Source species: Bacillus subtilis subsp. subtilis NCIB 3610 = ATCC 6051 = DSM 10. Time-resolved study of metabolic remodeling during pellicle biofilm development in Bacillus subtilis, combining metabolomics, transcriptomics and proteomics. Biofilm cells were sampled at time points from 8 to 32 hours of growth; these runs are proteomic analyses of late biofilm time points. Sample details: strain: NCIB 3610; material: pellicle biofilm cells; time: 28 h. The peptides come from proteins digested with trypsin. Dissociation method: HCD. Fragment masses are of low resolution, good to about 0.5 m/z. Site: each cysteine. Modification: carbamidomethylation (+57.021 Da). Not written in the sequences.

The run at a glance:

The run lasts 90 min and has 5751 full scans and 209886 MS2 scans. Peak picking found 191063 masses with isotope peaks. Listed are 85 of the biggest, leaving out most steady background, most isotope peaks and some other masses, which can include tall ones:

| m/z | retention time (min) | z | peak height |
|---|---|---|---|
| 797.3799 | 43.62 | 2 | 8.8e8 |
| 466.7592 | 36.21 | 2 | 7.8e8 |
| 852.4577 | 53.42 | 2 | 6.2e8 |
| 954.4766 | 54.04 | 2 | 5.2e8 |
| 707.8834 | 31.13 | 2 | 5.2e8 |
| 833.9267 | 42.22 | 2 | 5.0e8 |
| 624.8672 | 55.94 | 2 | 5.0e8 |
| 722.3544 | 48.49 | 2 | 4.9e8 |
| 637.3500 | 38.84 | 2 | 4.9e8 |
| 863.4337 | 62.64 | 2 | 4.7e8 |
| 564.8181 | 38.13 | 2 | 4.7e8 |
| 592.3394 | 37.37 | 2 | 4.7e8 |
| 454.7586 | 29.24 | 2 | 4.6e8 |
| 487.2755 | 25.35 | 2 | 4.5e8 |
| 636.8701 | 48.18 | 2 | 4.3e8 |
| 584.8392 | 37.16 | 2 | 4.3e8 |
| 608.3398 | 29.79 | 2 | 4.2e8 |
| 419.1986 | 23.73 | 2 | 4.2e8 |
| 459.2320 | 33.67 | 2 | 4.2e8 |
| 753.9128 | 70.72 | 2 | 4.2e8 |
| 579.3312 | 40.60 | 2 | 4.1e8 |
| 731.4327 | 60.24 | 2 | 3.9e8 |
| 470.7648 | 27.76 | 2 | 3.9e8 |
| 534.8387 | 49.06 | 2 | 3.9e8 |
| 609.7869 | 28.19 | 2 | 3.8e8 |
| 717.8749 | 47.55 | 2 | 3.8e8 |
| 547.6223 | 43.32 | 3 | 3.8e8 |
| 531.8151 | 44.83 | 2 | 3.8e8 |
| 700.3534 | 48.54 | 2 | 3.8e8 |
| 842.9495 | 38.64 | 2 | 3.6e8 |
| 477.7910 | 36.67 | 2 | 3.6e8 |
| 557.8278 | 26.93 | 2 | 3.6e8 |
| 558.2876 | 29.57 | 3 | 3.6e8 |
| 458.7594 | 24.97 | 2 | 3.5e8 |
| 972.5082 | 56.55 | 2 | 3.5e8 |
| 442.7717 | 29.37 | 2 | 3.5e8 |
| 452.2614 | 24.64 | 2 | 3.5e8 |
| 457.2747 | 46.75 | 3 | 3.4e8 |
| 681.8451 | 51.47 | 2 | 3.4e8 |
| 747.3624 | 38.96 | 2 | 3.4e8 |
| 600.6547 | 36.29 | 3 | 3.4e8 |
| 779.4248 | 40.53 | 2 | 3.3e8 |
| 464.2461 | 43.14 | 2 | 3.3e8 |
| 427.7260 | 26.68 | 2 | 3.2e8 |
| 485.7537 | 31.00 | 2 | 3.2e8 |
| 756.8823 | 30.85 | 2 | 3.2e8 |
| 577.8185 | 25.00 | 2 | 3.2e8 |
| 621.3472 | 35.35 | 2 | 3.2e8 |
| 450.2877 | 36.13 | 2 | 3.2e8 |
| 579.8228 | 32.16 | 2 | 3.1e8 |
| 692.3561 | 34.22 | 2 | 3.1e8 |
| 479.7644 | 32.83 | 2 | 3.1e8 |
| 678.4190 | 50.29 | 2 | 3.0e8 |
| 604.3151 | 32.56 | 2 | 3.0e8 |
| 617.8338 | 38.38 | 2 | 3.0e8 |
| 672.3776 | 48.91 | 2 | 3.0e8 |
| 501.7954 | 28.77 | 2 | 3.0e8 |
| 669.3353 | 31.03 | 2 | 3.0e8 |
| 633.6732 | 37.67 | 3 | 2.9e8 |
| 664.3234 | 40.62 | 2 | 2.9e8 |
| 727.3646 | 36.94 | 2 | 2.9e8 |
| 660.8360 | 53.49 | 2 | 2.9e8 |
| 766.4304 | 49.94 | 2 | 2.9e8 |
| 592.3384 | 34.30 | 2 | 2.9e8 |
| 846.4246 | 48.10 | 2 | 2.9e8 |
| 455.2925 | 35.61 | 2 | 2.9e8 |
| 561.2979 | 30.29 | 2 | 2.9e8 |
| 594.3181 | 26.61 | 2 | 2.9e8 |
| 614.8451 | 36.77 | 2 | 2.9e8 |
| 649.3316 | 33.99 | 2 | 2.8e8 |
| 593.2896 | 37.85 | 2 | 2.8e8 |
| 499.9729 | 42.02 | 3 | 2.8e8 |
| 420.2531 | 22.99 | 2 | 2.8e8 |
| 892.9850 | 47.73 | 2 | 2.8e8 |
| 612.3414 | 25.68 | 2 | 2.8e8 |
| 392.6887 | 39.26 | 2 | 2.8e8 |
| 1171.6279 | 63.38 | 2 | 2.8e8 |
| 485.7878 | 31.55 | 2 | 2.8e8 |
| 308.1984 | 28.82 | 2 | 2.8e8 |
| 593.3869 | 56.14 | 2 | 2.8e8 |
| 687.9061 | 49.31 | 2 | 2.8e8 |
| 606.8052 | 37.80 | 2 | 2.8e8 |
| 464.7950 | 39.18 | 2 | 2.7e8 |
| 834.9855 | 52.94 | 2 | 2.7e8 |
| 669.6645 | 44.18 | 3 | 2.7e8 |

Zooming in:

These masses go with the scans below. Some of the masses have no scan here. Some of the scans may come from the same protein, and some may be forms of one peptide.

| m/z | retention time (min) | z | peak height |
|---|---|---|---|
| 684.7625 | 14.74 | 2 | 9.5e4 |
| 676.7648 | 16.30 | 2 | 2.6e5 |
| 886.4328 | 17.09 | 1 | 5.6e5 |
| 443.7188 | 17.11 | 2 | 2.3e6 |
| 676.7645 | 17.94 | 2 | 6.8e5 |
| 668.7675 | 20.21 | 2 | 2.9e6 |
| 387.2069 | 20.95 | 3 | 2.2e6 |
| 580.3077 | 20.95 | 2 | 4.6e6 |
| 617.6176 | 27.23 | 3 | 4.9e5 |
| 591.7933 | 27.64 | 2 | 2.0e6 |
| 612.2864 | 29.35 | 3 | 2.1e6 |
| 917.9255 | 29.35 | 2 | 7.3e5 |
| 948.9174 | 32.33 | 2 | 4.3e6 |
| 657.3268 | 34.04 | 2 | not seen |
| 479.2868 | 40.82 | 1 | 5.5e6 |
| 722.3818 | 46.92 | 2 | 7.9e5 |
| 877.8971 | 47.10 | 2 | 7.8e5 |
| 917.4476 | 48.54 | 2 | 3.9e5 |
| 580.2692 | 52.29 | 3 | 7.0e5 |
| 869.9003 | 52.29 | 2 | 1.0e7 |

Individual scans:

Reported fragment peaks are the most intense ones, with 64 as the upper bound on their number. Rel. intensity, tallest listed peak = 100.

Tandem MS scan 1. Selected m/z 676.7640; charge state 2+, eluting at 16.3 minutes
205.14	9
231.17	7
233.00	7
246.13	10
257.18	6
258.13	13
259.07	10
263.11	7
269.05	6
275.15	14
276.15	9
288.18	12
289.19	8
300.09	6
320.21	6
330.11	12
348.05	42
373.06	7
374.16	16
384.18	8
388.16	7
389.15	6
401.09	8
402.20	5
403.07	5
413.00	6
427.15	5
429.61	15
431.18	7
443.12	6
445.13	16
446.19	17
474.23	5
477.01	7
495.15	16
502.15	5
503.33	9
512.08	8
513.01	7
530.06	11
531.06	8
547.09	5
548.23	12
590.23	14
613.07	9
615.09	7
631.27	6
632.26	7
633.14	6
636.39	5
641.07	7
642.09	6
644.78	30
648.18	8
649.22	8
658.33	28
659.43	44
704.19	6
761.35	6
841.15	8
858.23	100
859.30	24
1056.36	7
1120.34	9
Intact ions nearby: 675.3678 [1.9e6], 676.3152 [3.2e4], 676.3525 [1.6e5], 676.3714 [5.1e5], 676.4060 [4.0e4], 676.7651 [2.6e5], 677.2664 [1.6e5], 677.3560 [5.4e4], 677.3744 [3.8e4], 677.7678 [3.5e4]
Peptide candidates:
1. MTDM(+15.99)PGNGENDR [0.95]
Fragment matches:
205.14  a2
233.00  b2
320.21  a3
330.11  b3-H2O
348.05  b3
429.61  y8 2+
477.01  b4-H2O
495.15  b4
503.33  y9 2+
590.23  y5
631.27  b6-H2O
649.22  b6
704.19  y6
761.35  y7
858.23  y8
859.30  y8 iso1
1120.34  y10

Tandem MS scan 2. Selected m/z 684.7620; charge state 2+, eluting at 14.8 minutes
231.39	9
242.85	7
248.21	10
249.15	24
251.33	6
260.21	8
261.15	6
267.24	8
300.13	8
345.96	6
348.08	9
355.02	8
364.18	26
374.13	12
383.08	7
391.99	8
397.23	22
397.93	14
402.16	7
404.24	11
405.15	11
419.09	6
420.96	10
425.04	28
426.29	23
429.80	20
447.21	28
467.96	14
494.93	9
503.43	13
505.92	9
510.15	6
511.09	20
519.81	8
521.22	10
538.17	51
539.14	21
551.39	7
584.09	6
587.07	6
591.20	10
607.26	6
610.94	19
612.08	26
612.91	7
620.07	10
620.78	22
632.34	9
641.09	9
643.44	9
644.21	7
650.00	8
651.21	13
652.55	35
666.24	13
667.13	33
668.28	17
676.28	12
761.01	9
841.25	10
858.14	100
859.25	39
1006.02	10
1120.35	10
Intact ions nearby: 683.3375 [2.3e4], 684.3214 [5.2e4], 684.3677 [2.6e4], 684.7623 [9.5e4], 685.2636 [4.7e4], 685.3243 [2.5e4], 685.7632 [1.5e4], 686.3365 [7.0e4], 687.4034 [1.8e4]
Against scan 1, this peptide measures about 16.00 Da heavier. Shared peaks include that scan's y8, y8 2+, y9 2+ and y10. Moved by the same mass: scan 1's b2 to 249.15, b3 to 364.18, b4 to 511.09.
Peptide candidates:
1. M(+15.99)TDM(+15.99)PGNGENDR [0.99]
Fragment matches:
249.15  b2
345.96  b3-H2O
364.18  b3
404.24  y3
429.80  y8 2+
503.43  y9 2+
511.09  b4
841.25  y8-NH3
858.14  y8
859.25  y8 iso1
1120.35  y10

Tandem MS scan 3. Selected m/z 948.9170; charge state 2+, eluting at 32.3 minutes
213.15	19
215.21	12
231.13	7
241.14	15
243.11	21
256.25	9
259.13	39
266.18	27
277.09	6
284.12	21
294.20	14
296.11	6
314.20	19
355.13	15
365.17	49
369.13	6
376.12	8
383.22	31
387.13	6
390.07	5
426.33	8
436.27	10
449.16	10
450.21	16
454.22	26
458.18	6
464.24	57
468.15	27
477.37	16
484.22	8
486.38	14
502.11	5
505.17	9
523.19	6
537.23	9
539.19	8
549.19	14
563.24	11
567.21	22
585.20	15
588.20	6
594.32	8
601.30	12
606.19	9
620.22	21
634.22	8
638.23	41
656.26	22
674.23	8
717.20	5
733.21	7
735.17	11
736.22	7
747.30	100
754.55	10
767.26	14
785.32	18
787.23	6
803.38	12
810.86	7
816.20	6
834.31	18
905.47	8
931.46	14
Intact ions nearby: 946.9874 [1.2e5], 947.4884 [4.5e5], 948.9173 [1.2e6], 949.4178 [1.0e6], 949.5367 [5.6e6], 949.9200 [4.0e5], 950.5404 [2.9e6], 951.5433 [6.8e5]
Peptide candidates:
1. TPDYEEVKGEETELEE [0.99]
Fragment matches:
259.13  y2-H2O
277.09  y2
296.11  b3-H2O
314.20  b3
390.07  y3
449.16  a4
477.37  b4
588.20  b5-H2O
606.19  b5
620.22  y5
717.20  b6-H2O
735.17  b6
736.22  b6 iso1
816.20  b7-H2O
834.31  b7

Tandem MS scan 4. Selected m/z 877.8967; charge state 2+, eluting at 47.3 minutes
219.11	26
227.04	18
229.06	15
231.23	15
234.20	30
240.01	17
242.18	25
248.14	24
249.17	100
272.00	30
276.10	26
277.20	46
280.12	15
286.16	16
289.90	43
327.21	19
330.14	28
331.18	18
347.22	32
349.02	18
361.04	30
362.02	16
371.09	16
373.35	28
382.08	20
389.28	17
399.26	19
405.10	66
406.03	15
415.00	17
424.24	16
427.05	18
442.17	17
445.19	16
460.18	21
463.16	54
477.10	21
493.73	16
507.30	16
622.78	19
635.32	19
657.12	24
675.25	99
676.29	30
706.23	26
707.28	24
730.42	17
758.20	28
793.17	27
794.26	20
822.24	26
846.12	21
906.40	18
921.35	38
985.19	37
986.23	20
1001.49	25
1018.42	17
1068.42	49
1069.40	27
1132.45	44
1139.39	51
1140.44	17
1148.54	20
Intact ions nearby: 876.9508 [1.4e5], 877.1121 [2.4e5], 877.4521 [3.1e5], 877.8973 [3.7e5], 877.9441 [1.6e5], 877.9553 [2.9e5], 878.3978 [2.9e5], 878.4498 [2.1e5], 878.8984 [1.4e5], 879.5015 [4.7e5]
Peptide candidates:
1. YIQFAFYM(+15.99)PDNSSR [0.99]
Fragment matches:
249.17  a2
277.20  b2
349.02  y3
405.10  b3
406.03  b3 iso1
445.19  y4-H2O
463.16  y4
675.25  y6
676.29  y6 iso1
822.24  y7
985.19  y8
986.23  y8 iso1
1132.45  y9

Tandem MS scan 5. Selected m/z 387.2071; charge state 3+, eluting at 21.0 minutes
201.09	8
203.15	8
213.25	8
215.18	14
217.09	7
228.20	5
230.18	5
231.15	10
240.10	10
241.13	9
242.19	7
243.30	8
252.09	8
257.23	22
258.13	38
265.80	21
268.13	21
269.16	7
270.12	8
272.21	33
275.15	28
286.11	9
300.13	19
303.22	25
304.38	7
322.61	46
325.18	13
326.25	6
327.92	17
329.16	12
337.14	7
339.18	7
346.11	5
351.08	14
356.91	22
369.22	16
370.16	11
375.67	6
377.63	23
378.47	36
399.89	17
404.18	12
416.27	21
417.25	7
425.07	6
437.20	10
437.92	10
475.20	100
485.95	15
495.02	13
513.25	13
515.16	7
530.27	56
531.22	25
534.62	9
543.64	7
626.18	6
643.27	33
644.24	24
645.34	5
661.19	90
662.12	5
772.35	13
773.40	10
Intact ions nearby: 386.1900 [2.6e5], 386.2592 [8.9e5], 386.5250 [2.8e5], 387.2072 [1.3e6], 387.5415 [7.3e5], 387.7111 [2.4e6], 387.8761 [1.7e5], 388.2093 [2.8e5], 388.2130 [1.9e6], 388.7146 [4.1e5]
Peptide candidates:
1. GNDTEINIKR [0.99]
Fragment matches:
258.13  y6 3+
265.80  y4 2+
270.12  b3-NH3
303.22  y2
322.61  y5 2+
416.27  y3
417.25  y3 iso1
437.20  y7 2+
495.02  y8 2+
513.25  y4-NH3
530.27  y4
531.22  y4 iso1
643.27  y5
772.35  y6

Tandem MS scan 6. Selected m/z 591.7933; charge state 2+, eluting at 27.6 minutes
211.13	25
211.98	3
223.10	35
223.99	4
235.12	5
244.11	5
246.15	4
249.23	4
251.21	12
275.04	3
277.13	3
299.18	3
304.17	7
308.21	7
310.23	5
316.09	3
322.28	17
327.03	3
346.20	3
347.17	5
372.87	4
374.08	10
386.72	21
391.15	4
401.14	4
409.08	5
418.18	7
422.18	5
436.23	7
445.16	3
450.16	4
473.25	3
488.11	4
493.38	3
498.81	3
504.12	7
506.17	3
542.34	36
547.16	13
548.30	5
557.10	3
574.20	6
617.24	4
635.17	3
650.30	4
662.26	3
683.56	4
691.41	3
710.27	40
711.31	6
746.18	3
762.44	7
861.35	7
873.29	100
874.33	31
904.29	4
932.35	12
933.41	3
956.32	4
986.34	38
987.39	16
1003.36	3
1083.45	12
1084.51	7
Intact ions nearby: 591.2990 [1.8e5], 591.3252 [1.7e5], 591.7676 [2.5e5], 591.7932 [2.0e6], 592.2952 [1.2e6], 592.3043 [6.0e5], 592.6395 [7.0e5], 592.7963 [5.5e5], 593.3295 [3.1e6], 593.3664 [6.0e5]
Peptide candidates:
1. VPIYYENER [0.99]
Fragment matches:
304.17  y2
310.23  b3
401.14  y3-NH3
418.18  y3
473.25  b4
542.34  y8 2+
547.16  y4
548.30  y4 iso1
710.27  y5
711.31  y5 iso1
861.35  b7-H2O
873.29  y6
874.33  y6 iso1
986.34  y7
987.39  y7 iso1
1083.45  y8
1084.51  y8 iso1

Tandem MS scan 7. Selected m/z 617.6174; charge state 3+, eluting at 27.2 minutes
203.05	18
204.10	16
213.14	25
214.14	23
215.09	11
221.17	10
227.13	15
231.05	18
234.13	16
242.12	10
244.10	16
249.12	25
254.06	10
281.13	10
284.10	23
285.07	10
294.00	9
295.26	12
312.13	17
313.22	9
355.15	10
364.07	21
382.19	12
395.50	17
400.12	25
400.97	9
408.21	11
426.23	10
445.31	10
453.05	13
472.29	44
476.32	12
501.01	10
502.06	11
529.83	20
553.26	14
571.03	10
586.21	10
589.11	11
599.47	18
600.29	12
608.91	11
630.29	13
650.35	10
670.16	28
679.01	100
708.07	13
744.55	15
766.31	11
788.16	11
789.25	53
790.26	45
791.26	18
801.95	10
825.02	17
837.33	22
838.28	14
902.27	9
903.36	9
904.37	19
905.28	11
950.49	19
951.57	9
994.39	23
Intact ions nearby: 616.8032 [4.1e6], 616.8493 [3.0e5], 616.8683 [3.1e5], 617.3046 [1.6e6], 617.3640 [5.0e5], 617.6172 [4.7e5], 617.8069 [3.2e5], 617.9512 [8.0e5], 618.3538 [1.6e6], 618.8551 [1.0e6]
Peptide candidates:
1. M(+15.99)TDMPGNGENDRLGLSK [0.99]
Fragment matches:
221.17  a2
231.05  b2-H2O
234.13  y2
249.12  b2
364.07  b3
630.29  y12 2+
679.01  y13 2+
801.95  y15 2+

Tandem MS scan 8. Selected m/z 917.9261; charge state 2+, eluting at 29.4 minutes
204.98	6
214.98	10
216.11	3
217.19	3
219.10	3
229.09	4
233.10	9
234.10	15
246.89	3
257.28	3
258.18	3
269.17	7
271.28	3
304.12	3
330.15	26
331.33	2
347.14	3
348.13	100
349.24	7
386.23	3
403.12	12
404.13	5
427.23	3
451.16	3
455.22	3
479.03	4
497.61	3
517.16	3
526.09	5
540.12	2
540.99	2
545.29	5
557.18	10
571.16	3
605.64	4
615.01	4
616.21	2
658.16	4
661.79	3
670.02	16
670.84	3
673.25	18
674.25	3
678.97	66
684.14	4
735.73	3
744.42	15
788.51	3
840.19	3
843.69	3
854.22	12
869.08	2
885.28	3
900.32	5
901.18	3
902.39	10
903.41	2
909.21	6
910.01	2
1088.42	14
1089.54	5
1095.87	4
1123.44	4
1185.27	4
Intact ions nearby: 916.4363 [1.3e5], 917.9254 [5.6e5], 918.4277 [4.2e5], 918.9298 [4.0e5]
Against scan 7, the neutral mass is about 15.99 Da lighter. Shared peaks include scan 7's y2 and y13 2+. Shifted by that mass: that scan's b2 to 233.10, b3 to 348.13.
Peptide candidates:
1. MTDMPGNGENDRLGLSK [0.99]
Fragment matches:
204.98  a2
214.98  b2-H2O
233.10  b2
234.10  y2
330.15  b3-H2O or y3-NH3
347.14  y3
348.13  b3
386.23  y4-H2O
451.16  a4
479.03  b4
517.16  y5
615.01  b6-H2O
670.02  y13-H2O 2+
673.25  y6
674.25  y6 iso1
678.97  y13 2+
744.42  y14 2+
788.51  y7
885.28  y8-NH3
902.39  y8
903.41  y8 iso1
1088.42  y10
1089.54  y10 iso1

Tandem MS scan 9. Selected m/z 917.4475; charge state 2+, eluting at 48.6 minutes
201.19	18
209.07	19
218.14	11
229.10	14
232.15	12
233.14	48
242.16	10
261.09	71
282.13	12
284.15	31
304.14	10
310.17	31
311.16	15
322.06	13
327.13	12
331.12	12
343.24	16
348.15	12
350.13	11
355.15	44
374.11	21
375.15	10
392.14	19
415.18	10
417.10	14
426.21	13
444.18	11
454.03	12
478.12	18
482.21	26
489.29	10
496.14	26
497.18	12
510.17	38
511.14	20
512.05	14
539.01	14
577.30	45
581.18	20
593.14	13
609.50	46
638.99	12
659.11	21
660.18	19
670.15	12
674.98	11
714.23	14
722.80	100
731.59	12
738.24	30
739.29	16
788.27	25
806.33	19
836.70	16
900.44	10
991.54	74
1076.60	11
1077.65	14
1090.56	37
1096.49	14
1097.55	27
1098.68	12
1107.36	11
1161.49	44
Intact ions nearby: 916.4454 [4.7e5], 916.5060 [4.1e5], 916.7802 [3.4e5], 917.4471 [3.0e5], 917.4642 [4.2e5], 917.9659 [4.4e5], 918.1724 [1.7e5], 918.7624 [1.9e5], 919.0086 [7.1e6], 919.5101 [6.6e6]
Peptide candidates: no reliable match

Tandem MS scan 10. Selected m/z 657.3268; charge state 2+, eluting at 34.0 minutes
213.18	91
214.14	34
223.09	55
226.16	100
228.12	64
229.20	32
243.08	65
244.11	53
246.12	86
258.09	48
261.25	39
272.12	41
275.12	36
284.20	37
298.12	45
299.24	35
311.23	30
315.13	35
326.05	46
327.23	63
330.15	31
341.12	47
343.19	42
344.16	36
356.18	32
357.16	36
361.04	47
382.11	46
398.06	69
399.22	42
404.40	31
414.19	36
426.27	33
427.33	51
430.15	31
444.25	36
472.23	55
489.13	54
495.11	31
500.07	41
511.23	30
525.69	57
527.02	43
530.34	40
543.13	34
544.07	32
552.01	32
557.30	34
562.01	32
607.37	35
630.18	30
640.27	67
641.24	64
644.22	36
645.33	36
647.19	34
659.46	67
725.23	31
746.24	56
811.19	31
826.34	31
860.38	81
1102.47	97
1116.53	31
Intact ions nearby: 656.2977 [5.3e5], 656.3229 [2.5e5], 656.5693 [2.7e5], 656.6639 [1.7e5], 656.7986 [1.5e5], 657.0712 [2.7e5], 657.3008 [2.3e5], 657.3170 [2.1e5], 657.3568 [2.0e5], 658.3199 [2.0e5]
Peptide candidates: no peptide assigned

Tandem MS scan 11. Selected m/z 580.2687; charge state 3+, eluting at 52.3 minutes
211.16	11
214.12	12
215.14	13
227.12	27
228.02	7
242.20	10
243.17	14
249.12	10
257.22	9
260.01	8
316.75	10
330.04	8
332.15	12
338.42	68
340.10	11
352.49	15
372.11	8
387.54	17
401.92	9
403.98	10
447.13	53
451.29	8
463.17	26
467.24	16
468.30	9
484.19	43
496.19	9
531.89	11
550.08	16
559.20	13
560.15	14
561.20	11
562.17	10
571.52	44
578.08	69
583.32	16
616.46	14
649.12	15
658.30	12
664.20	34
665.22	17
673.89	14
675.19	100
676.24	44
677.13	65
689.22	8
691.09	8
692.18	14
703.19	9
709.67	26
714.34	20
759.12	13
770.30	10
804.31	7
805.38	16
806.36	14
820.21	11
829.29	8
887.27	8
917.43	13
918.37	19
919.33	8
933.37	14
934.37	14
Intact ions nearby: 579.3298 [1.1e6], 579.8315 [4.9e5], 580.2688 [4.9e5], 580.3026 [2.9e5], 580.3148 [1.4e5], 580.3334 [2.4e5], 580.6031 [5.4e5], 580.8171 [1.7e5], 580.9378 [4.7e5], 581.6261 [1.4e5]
Peptide candidates:
1. YIQFAFYMPDNSSR [0.90]
Fragment matches:
249.12  a2
260.01  b2-NH3
338.42  y6 2+
403.98  y7 2+
463.17  y4
467.24  b7 2+
560.15  y5-H2O
578.08  y5
675.19  y6
676.24  y6 iso1
770.30  b6
933.37  b7

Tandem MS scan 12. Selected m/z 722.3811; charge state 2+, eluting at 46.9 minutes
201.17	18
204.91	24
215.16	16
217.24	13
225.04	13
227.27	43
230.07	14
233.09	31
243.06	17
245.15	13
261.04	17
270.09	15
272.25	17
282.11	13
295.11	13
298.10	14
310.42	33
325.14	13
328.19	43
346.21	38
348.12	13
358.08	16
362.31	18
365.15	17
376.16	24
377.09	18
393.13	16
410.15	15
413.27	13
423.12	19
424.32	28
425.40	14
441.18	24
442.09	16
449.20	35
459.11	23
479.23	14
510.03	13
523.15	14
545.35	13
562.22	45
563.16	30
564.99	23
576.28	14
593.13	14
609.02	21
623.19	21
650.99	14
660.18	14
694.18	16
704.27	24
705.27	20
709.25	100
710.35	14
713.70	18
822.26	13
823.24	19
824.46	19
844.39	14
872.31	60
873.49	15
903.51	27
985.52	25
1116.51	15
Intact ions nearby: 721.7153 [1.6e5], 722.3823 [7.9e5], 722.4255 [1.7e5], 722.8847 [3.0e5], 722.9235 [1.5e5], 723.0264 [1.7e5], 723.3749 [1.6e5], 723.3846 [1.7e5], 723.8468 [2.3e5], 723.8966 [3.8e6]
Peptide candidates:
1. LLTMLYPYSTGGK [0.99]
Fragment matches:
227.27  b2
243.06  y3-H2O
261.04  y3
328.19  b3
362.31  y4
441.18  b4-H2O
449.20  y5
459.11  b4
709.25  y7
710.35  y7 iso1
872.31  y8
873.49  y8 iso1
985.52  y9
1116.51  y10

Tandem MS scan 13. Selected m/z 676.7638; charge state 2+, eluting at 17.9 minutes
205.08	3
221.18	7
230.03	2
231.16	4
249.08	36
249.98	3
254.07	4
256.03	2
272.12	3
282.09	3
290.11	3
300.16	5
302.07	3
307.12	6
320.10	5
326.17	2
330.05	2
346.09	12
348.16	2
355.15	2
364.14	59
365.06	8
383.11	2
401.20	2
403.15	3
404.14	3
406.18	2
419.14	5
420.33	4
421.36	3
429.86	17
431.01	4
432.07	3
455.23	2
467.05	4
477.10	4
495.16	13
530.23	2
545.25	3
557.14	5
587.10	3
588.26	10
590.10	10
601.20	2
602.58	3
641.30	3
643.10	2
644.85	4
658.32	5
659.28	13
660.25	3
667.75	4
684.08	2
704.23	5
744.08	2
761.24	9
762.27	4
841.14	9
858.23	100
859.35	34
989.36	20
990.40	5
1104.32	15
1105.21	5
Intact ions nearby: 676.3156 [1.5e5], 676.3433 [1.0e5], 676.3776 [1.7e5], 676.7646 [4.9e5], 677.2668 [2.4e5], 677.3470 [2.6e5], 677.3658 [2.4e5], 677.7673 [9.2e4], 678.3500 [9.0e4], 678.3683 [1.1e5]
The same precursor as scan 1, but 2 min later. A modification may sit on another residue here, which would move the fragments between the two sites. Shared peaks include scan 1's b4, y5, y6, y7, y8 and y8 2+.
Peptide candidates:
1. M(+15.99)TDMPGNGENDR [0.99]
Fragment matches:
221.18  a2
231.16  b2-H2O
249.08  b2
272.12  y2-H2O
290.11  y2
346.09  b3-H2O
364.14  b3
365.06  b3 iso1
404.14  y3
429.86  y8 2+
467.05  a4
477.10  b4-H2O
495.16  b4
590.10  y5
704.23  y6
761.24  y7
762.27  y7 iso1
841.14  y8-NH3
858.23  y8
859.35  y8 iso1
989.36  y9
990.40  y9 iso1
1104.32  y10
1105.21  y10 iso1

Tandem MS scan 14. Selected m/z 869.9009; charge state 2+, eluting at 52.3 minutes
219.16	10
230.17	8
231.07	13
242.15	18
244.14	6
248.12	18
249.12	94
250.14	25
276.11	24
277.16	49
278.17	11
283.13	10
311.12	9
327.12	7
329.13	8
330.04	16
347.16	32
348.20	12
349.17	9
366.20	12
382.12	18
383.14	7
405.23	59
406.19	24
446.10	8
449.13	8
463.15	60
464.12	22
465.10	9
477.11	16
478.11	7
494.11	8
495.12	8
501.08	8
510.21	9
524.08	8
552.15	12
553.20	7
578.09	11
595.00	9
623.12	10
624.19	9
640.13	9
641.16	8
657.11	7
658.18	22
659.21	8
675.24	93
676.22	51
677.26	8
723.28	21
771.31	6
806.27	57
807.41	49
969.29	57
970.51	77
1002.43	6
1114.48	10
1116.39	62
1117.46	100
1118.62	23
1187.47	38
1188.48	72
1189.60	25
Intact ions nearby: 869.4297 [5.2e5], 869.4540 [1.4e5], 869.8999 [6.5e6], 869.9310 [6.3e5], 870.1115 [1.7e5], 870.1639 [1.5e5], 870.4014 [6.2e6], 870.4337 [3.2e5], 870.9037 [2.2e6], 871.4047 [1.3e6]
The same neutral mass as scan 11, at another charge and at about the same time. Recurring here: that scan's y4, y5 and y6.
Peptide candidates:
1. YIQFAFYMPDNSSR [0.99]
Fragment matches:
244.14  y2-H2O
249.12  a2
277.16  b2
405.23  b3
446.10  y4-NH3
463.15  y4
464.12  y4 iso1
552.15  b4
578.09  y5
623.12  b5
657.11  y6-H2O
658.18  y6-NH3
659.21  y6-NH3 iso1
675.24  y6
676.22  y6 iso1
806.27  y7
969.29  y8
1116.39  y9
1187.47  y10

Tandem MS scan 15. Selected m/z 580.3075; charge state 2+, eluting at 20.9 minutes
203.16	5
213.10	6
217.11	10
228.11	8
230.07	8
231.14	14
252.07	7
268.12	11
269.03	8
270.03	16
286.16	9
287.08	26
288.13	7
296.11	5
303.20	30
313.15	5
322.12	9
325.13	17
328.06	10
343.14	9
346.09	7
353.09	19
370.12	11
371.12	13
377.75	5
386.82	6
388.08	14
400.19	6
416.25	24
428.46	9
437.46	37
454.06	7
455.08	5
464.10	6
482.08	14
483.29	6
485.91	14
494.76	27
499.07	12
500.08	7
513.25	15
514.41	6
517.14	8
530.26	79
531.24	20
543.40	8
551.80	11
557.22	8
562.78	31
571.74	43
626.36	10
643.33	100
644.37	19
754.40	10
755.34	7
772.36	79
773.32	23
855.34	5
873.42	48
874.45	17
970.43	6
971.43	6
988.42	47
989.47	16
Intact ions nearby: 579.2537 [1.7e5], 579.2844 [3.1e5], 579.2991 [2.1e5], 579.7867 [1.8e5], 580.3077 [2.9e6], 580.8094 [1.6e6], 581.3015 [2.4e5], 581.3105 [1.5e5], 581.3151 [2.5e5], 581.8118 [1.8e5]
Same neutral mass as scan 5, in a different charge state and at about the same time. Recurring here: that scan's y2, y3, y4, y5, y5 2+, y6, y7 2+ and y8 2+.
Peptide candidates:
1. GNDTEINIKR [0.99]
Fragment matches:
270.03  b3-NH3
286.16  y2-NH3
287.08  b3
303.20  y2
322.12  y5 2+
370.12  b4-H2O
371.12  b4-NH3
377.75  y6-H2O 2+
386.82  y6 2+
388.08  b4
416.25  y3
437.46  y7 2+
494.76  y8 2+
499.07  b5-H2O
513.25  y4-NH3
514.41  y4-NH3 iso1
517.14  b5
530.26  y4
531.24  y4 iso1
551.80  y9 2+
626.36  y5-NH3
643.33  y5
644.37  y5 iso1
754.40  y6-H2O
772.36  y6
773.32  y6 iso1
855.34  y7-H2O
873.42  y7
874.45  y7 iso1
970.43  y8-H2O
988.42  y8
989.47  y8 iso1

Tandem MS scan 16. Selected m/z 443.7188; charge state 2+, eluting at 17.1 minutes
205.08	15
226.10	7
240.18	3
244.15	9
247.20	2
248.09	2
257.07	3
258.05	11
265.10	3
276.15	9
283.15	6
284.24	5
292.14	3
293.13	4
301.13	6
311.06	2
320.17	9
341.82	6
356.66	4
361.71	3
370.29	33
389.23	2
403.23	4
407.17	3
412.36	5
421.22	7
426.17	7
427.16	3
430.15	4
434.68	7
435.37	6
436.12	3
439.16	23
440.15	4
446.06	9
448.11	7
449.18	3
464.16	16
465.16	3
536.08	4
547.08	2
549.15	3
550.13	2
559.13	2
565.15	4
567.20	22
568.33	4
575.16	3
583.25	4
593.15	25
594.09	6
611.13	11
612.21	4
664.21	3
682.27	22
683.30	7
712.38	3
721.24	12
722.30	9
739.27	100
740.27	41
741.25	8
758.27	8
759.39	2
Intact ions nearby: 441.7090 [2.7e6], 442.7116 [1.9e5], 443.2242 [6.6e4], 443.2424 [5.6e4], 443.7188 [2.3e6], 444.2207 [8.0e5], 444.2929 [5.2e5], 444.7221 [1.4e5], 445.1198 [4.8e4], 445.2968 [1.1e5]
Peptide candidates:
1. FGDKYEK [0.99]
Fragment matches:
205.08  b2
258.05  y2-H2O
276.15  y2
292.14  a3
320.17  b3
370.29  y6 2+
430.15  b4-H2O
439.16  y3
440.15  y3 iso1
448.11  b4
449.18  b4 iso1
567.20  y4
568.33  y4 iso1
583.25  a5
593.15  b5-H2O
594.09  b5-H2O iso1
611.13  b5
612.21  b5 iso1
682.27  y5
683.30  y5 iso1
721.24  y6-H2O
739.27  y6

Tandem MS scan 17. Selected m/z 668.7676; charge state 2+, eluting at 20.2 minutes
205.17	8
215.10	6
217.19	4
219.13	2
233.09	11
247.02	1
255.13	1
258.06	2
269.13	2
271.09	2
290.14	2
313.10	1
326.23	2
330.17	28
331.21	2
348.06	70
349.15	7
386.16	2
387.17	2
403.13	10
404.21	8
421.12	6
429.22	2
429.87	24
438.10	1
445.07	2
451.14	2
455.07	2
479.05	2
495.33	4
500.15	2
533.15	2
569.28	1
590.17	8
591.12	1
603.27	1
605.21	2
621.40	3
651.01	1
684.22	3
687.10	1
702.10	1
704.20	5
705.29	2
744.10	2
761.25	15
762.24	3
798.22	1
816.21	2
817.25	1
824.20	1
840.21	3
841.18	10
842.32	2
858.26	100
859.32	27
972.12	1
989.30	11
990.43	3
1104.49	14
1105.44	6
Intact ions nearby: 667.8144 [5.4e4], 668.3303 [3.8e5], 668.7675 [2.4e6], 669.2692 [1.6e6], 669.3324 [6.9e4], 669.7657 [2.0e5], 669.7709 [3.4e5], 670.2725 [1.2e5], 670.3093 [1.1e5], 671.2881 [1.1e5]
Against scan 13, the neutral mass is about 15.99 Da lighter. The peaks in common include that scan's y5, y6, y7, y8, y8 2+, y9 and y10. Shifted by that mass: that scan's b2 to 233.09, b3 to 348.06.
Peptide candidates:
1. MTDMPGNGENDR [0.99]
Fragment matches:
205.17  a2
215.10  b2-H2O
233.09  b2
330.17  b3-H2O
348.06  b3
429.87  y8 2+
451.14  a4
495.33  y9 2+
590.17  y5
591.12  y5 iso1
704.20  y6
705.29  y6 iso1
761.25  y7
762.24  y7 iso1
840.21  y8-H2O
841.18  y8-NH3
842.32  y8-NH3 iso1
858.26  y8
859.32  y8 iso1
989.30  y9
990.43  y9 iso1
1104.49  y10
1105.44  y10 iso1

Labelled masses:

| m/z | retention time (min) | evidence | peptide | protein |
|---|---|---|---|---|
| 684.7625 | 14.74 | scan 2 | M(+15.99)TDM(+15.99)PGNGENDR | yddJ |
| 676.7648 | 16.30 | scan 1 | MTDM(+15.99)PGNGENDR | yddJ |
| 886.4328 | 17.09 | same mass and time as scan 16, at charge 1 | FGDKYEK | yddJ |
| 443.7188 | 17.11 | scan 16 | FGDKYEK | yddJ |
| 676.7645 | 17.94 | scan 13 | M(+15.99)TDMPGNGENDR | yddJ |
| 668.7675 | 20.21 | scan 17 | MTDMPGNGENDR | yddJ |
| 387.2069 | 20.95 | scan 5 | GNDTEINIKR | yddJ |
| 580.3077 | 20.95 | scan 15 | GNDTEINIKR | yddJ |
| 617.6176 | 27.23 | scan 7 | M(+15.99)TDMPGNGENDRLGLSK | yddJ |
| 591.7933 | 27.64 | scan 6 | VPIYYENER | dacB |
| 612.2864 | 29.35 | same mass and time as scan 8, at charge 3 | MTDMPGNGENDRLGLSK | yddJ |
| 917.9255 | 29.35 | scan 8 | MTDMPGNGENDRLGLSK | yddJ |
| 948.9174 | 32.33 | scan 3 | TPDYEEVKGEETELEE | yddJ |
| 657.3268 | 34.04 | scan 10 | unknown | - |
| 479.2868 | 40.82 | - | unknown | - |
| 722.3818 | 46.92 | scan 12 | LLTMLYPYSTGGK | dacB |
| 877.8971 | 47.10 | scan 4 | YIQFAFYM(+15.99)PDNSSR | yddJ |
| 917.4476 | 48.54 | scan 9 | unknown | - |
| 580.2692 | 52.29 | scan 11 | YIQFAFYMPDNSSR | yddJ |
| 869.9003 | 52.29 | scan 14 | YIQFAFYMPDNSSR | yddJ |

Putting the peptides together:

- Scans 1, 2, 3, 4, 5, 7, 8, 11, 13, 14, 15, 16 and 17: 6 peptides of Uncharacterized protein YddJ (yddJ, P96647). These scans cover residues 40-49, 62-75, 86-109 and 111-126 of its 126 residues.
- Scans 6 and 12: 2 peptides of D-alanyl-D-alanine carboxypeptidase DacB (dacB, P35150). These scans cover residues 208-220 and 347-355 of its 382 residues.